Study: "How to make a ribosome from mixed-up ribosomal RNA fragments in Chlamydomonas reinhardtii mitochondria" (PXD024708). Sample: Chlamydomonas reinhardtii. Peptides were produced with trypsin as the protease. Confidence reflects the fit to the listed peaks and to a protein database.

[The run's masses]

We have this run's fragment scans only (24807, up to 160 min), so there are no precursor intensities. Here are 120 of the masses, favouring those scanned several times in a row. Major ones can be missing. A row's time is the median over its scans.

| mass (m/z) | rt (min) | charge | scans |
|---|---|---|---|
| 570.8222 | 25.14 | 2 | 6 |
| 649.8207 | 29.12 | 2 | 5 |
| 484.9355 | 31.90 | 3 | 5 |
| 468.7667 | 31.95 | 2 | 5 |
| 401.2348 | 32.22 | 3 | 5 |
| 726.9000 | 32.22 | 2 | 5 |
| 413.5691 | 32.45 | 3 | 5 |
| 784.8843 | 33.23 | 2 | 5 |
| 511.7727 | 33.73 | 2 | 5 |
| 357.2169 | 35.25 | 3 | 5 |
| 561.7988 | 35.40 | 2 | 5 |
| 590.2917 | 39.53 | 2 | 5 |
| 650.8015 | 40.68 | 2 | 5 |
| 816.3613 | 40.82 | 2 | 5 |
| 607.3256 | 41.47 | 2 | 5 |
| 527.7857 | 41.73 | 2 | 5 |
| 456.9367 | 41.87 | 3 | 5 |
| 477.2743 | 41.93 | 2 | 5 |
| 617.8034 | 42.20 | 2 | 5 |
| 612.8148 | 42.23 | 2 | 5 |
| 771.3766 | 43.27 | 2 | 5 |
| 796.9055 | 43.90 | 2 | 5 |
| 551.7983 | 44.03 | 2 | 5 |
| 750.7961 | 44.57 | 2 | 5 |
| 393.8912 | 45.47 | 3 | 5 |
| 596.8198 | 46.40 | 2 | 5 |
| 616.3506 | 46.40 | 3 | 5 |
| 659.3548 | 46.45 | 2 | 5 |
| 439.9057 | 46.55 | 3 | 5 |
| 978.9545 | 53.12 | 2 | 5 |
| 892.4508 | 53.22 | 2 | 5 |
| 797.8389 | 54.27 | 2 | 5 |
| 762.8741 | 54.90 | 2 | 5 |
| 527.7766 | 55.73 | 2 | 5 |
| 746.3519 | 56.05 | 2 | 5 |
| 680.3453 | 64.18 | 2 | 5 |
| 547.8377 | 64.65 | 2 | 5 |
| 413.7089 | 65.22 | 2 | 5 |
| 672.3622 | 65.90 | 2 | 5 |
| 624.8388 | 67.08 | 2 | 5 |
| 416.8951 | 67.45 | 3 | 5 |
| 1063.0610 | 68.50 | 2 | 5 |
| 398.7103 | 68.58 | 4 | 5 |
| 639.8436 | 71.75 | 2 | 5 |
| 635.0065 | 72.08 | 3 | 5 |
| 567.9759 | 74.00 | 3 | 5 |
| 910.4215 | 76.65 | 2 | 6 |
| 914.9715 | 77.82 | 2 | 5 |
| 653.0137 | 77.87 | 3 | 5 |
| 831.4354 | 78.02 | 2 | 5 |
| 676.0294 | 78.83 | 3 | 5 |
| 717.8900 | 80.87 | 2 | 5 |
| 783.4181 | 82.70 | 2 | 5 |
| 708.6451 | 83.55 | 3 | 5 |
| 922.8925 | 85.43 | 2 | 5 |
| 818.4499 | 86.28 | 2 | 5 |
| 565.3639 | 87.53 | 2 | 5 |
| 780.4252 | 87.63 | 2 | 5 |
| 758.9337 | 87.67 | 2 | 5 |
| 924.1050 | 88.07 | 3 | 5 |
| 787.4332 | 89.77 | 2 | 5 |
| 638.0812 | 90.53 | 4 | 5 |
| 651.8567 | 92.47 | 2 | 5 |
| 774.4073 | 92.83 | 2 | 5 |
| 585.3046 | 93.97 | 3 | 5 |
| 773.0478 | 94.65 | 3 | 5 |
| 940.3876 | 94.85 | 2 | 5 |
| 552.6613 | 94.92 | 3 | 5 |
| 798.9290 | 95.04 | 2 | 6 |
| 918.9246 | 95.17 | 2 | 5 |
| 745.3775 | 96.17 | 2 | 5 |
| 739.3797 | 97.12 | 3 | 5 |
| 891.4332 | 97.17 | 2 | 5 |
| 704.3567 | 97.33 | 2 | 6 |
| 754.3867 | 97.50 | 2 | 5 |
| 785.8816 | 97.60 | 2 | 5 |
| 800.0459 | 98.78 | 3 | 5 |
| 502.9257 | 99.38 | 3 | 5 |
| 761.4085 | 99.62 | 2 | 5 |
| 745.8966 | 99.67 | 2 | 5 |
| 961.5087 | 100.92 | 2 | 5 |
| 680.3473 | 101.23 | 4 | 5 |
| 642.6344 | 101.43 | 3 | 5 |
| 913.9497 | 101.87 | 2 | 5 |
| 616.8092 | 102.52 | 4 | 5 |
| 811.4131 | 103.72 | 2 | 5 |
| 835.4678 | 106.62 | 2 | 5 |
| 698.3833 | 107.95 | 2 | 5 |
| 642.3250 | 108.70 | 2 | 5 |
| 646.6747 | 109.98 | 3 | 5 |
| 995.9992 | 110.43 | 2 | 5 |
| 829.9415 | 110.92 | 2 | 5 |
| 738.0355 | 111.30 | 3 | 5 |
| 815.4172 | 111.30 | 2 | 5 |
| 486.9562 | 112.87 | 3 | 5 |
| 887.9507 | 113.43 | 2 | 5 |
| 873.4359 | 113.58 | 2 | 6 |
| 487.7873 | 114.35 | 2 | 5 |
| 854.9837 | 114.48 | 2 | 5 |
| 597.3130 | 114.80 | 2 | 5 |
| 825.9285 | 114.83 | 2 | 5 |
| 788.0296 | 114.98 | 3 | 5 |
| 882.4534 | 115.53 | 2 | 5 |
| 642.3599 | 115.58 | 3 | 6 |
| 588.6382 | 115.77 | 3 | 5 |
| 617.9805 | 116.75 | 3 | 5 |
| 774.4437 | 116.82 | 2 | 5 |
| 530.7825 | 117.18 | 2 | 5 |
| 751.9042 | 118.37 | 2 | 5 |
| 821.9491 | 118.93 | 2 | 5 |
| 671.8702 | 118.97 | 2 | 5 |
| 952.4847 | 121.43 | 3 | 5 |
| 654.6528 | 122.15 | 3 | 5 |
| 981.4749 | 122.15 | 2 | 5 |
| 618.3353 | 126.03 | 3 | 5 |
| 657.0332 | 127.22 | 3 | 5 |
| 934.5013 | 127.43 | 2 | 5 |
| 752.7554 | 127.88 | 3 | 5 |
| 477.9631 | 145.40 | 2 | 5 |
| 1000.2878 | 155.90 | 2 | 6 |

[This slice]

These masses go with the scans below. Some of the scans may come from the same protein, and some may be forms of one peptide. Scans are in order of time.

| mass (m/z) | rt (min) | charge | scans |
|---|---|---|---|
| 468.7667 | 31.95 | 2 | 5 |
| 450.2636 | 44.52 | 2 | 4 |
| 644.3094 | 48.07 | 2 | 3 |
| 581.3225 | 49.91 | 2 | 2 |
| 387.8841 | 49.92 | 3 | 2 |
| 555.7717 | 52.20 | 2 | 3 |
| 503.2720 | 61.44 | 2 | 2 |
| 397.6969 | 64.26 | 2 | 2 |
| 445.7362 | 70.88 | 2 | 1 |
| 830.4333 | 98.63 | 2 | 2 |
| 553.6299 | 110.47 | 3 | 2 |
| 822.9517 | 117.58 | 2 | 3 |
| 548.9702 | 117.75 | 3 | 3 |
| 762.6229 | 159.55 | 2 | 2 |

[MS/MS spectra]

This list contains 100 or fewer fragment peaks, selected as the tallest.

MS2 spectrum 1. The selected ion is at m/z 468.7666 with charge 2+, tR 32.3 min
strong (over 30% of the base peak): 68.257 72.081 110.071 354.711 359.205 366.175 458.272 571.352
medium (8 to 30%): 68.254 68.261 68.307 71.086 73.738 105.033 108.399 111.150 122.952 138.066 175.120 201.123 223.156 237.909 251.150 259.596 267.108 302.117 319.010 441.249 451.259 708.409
Best hit: VEHIVPSR, probability 99%
Identified fragments:
175.12 y1+
359.21 y3+
458.27 y4+
571.35 y5+
708.41 y6+
354.71 y6++
366.18 b3+
441.25 y4-NH3+
201.12 a2+
223.16 int(HI-CO)
251.15 int(HI)
267.11 int(EH)
72.08 immonium V
110.07 immonium H

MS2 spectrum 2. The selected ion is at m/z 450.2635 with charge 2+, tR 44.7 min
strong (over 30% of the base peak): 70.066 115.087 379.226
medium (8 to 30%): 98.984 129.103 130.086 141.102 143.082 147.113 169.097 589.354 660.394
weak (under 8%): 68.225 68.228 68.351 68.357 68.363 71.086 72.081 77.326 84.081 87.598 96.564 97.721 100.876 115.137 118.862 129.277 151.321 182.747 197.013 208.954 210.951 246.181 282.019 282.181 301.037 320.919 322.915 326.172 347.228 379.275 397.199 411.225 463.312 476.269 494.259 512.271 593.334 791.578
Best hit: AAPALETVK, probability 99%
Identified fragments:
147.11 y1+
246.18 y2+
347.23 y3+
476.27 y4+
589.35 y5+
660.39 y6+
379.23 y7++
143.08 b2+
129.10 y1-H2O+
130.09 y1-NH3+
115.09 a2+
141.10 int(AP-CO)
169.10 int(AP)
282.18 int(PAL)
411.23 int(PALE)
512.27 int(PALET)
70.07 immonium P
72.08 immonium V
84.08 immonium K-NH3

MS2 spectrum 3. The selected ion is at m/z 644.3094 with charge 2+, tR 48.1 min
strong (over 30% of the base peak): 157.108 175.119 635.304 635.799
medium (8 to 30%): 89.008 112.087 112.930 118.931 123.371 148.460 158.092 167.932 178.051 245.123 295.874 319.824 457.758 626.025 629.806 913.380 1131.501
Best hit: RSTSSFSC(+57.02)LSR, probability 85%; alternatively none of these, probability 15%
Identified fragments:
175.12 y1+
1131.50 y10+
913.38 b8+
157.11 y1-H2O+
158.09 y1-NH3+
245.12 y2-NH3+
635.30 precursor-H2O++
635.80 precursor-NH3++
112.09 immonium R-NH3

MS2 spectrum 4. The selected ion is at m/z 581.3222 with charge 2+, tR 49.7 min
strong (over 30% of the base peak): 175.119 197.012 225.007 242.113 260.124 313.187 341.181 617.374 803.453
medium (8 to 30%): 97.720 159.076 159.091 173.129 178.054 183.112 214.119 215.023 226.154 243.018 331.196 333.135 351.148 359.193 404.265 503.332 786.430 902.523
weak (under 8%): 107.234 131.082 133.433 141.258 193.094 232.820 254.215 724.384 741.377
Best hit: TGTVWNVTKR, probability 99%
Identified fragments:
175.12 y1+
404.27 y3+
503.33 y4+
617.37 y5+
803.45 y6+
902.52 y7+
159.08 b2+
260.12 b3+
359.19 b4+
786.43 y6-NH3+
242.11 b3-H2O+
341.18 b4-H2O+
131.08 a2+
331.20 a4+
214.12 int(NV)
159.09 immonium W

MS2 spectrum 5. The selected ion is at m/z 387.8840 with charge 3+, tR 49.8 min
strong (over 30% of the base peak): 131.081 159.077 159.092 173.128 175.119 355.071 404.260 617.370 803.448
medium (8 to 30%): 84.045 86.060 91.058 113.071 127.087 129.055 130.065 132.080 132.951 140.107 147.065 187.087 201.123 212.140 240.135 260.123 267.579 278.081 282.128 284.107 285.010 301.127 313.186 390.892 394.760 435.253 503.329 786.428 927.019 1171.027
Same neutral mass as scan 4, at another charge and at about the same time. Recurring here: scan 4's b2+, b3+, y1+, y3+, y4+, y5+ and y6+.
Best hit: TGTVWNVTKR, probability 99%
Identified fragments:
175.12 y1+
404.26 y3+
503.33 y4+
617.37 y5+
803.45 y6+
159.08 b2+
260.12 b3+
786.43 y6-NH3+
131.08 a2+
173.13 int(TV-CO)
201.12 int(TV)
301.13 int(WN)
159.09 immonium W

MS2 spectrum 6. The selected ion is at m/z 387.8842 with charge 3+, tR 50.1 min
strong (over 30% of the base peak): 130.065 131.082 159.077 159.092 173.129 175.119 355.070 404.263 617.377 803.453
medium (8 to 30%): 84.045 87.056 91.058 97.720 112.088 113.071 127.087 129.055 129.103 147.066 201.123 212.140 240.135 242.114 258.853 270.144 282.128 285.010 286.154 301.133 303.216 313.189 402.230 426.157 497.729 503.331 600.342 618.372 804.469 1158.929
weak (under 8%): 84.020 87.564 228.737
The same precursor as scan 5 and at about the same time. Shared peaks include scan 5's b2+, y1+, y3+, y4+, y5+ and y6+.
Best hit: TGTVWNVTKR, probability 99%
Identified fragments:
175.12 y1+
303.22 y2+
404.26 y3+
503.33 y4+
617.38 y5+
803.45 y6+
402.23 y6++
159.08 b2+
600.34 y5-NH3+
242.11 b3-H2O+
131.08 a2+
173.13 int(TV-CO)
201.12 int(TV)
286.15 int(VW)
87.06 immonium N
112.09 immonium R-NH3
159.09 immonium W

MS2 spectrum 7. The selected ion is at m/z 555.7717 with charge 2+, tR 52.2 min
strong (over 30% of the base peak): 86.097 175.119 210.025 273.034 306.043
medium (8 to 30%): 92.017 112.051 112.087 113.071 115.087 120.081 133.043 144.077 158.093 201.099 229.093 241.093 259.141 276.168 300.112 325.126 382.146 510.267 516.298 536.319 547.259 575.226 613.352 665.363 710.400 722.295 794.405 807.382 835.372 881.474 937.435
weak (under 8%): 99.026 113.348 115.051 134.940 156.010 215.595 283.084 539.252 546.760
Best hit: C(+57.02)REEFLTR, probability 99%
Identified fragments:
175.12 y1+
276.17 y2+
536.32 y4+
665.36 y5+
794.41 y6+
575.23 b4+
722.30 b5+
835.37 b6+
158.09 y1-NH3+
259.14 y2-NH3+
300.11 b2-NH3+
133.04 a1+
807.38 a6+
547.26 precursor-NH3++
86.10 immonium L/I
112.09 immonium R-NH3
120.08 immonium F

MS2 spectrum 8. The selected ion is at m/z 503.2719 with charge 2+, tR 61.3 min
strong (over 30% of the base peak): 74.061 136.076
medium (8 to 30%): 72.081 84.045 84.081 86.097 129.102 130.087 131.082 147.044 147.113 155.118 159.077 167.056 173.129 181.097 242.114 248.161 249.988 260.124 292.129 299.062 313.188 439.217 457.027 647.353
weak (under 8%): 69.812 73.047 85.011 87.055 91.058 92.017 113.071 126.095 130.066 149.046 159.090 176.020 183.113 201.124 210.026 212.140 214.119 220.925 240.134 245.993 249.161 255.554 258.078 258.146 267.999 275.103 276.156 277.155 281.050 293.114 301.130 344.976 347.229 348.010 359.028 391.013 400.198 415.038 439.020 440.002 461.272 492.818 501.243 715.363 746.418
Against scan 4, the neutral mass is about 156.10 Da lighter. Recurring here: that scan's b2+ and b3+. Moved by the same mass: that scan's y3+ to 248.16 (y2+ here), y4+ to 347.23 (y3+ here), y5+ to 461.27 (y4+ here), y6+ to 647.35 (y5+ here), y7+ to 746.42 (y6+ here).
Best hit: TGTVWNVTK, probability 99%
Identified fragments:
147.11 y1+
248.16 y2+
347.23 y3+
461.27 y4+
647.35 y5+
746.42 y6+
159.08 b2+
260.12 b3+
129.10 y1-H2O+
130.09 y1-NH3+
242.11 b3-H2O+
74.06 a1+
131.08 a2+
240.13 int(GTV-H2O)
258.15 int(GTV)
400.20 int(VWN)
501.24 int(TVWN)
72.08 immonium V
84.08 immonium K-NH3
87.06 immonium N
159.09 immonium W

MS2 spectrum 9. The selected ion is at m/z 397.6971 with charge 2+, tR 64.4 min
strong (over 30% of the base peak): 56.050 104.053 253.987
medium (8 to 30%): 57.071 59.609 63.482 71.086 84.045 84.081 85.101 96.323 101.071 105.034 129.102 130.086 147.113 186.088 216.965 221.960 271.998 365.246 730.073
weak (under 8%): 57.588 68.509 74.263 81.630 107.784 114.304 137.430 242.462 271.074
Best hit: no reliable match

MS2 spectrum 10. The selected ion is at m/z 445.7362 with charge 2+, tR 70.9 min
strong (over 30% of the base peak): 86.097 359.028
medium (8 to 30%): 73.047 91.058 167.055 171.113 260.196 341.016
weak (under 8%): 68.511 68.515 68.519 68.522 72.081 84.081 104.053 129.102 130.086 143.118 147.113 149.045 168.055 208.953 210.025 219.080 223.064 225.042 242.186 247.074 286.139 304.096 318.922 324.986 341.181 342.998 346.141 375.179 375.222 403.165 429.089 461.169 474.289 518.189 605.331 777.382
Best hit: LGDMVDIK, probability 99%
Identified fragments:
147.11 y1+
260.20 y2+
375.22 y3+
474.29 y4+
605.33 y5+
777.38 y7+
171.11 b2+
286.14 b3+
129.10 y1-H2O+
130.09 y1-NH3+
242.19 y2-H2O+
143.12 a2+
219.08 int(DM-CO)
247.07 int(DM)
304.10 int(GDM)
346.14 int(DMV)
403.17 int(GDMV)
461.17 int(DMVD)
72.08 immonium V
84.08 immonium K-NH3
86.10 immonium L/I
104.05 immonium M

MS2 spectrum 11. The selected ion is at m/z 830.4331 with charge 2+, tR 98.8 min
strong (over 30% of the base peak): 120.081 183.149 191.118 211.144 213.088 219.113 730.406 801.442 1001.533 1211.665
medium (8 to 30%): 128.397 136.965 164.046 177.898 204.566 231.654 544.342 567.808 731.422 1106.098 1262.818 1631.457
Best hit: AFETPLAEAN(+0.98)AVAQVK, probability 85%; alternatively none of these, probability 15%
Identified fragments:
544.34 y5+
730.41 y7+
801.44 y8+
1001.53 y10+
1211.67 y12+
219.11 b2+
191.12 a2+
183.15 int(PL-CO)
211.14 int(PL)
120.08 immonium F

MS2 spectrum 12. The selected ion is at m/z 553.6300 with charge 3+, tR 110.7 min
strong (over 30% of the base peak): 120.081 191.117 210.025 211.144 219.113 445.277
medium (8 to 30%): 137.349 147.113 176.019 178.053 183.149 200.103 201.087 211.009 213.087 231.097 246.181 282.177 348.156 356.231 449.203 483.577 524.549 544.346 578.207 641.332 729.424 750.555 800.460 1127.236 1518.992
Compared with scan 11, this peptide measures about 0.98 Da lighter. Shared peaks include that scan's b2+ and y5+. Moved by the same mass: that scan's y7+ to 729.42, y8+ to 800.46.
Best hit: AFETPLAEANAVAQVK, probability 99%
Identified fragments:
147.11 y1+
246.18 y2+
445.28 y4+
544.35 y5+
729.42 y7+
800.46 y8+
219.11 b2+
348.16 b3+
449.20 b4+
356.23 y3-H2O+
641.33 b6-H2O+
191.12 a2+
183.15 int(PL-CO)
200.10 int(AQ)
201.09 int(AE)
211.14 int(PL)
213.09 int(ET-H2O)
231.10 int(ET)
120.08 immonium F

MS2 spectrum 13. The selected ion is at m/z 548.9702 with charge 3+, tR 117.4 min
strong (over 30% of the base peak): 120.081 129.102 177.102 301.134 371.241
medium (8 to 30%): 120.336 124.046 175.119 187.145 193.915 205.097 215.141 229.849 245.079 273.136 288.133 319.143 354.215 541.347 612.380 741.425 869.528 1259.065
Best hit: GFTLDELKEAGIPVR, probability 99%
Identified fragments:
175.12 y1+
371.24 y3+
541.35 y5+
612.38 y6+
741.43 y7+
869.53 y8+
205.10 b2+
354.22 y3-NH3+
288.13 b3-H2O+
177.10 a2+
187.15 int(TL-CO)
215.14 int(TL)
245.08 int(DE)
120.08 immonium F

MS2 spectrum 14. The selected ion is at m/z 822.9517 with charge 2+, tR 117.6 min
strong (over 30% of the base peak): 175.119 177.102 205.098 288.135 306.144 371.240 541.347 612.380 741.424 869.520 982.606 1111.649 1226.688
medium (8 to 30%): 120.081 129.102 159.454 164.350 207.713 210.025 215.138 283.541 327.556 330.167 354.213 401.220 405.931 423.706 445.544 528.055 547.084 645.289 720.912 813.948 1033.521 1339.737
The same neutral mass as scan 13, in a different charge state and at about the same time. Shared peaks include scan 13's b2+, y1+, y3+, y5+, y6+, y7+ and y8+.
Best hit: GFTLDELKEAGIPVR, probability 99%
Identified fragments:
175.12 y1+
371.24 y3+
541.35 y5+
612.38 y6+
741.42 y7+
869.52 y8+
982.61 y9+
1111.65 y10+
1226.69 y11+
720.91 y13++
205.10 b2+
306.14 b3+
1033.52 b9+
354.21 y3-NH3+
288.14 b3-H2O+
401.22 b4-H2O+
645.29 b6-H2O+
177.10 a2+
813.95 precursor-H2O++
215.14 int(TL)
330.17 int(TLD)
120.08 immonium F

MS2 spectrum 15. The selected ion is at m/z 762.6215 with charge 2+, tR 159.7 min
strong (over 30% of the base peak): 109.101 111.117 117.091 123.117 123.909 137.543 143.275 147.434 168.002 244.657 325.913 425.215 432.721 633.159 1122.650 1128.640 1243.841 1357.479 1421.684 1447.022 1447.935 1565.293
Best hit: no reliable match

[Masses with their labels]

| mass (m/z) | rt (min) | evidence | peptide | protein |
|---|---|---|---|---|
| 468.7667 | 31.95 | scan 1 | VEHIVPSR | Ribosomal protein L21 (A0A2K3DNY1) |
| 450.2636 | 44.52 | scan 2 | AAPALETVK | 60S ribosomal protein L13 (A8IUV7) |
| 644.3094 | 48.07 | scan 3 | RSTSSFSC(+57.02)LSR | KRT2 of Homo sapiens (or a close relative), a contaminant |
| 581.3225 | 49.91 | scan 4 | TGTVWNVTKR | Ribosomal protein L21 (A0A2K3DNY1) |
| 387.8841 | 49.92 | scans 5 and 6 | TGTVWNVTKR | Ribosomal protein L21 (A0A2K3DNY1) |
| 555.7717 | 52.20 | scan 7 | C(+57.02)REEFLTR | Ribosomal protein L21 (A0A2K3DNY1) |
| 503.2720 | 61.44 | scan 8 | TGTVWNVTK | Ribosomal protein L21 (A0A2K3DNY1) |
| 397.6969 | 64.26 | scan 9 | unknown | - |
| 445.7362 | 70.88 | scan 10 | LGDMVDIK | Ribosomal protein L21 (A0A2K3DNY1) |
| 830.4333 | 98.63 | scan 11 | AFETPLAEAN(+0.98)AVAQVK | 60S ribosomal protein L13 (A8IUV7) |
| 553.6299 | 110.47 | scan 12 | AFETPLAEANAVAQVK | 60S ribosomal protein L13 (A8IUV7) |
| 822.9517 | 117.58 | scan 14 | GFTLDELKEAGIPVR | 60S ribosomal protein L13 (A8IUV7) |
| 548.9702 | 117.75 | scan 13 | GFTLDELKEAGIPVR | 60S ribosomal protein L13 (A8IUV7) |
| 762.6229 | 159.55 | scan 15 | unknown | - |

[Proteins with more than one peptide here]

- Scans 1, 4, 5, 6, 7, 8 and 10: 5 peptides of Ribosomal protein L21 (CHLRE_06g278135v5, A0A2K3DNY1). These scans cover residues 36-43, 61-70 and 93-108 of its 229 residues.
- Scans 2, 11, 12, 13 and 14: 3 peptides of 60S ribosomal protein L13 (CHLRE_14g630100v5, A8IUV7). These scans cover residues 74-88, 135-150 and 160-168 of its 218 residues.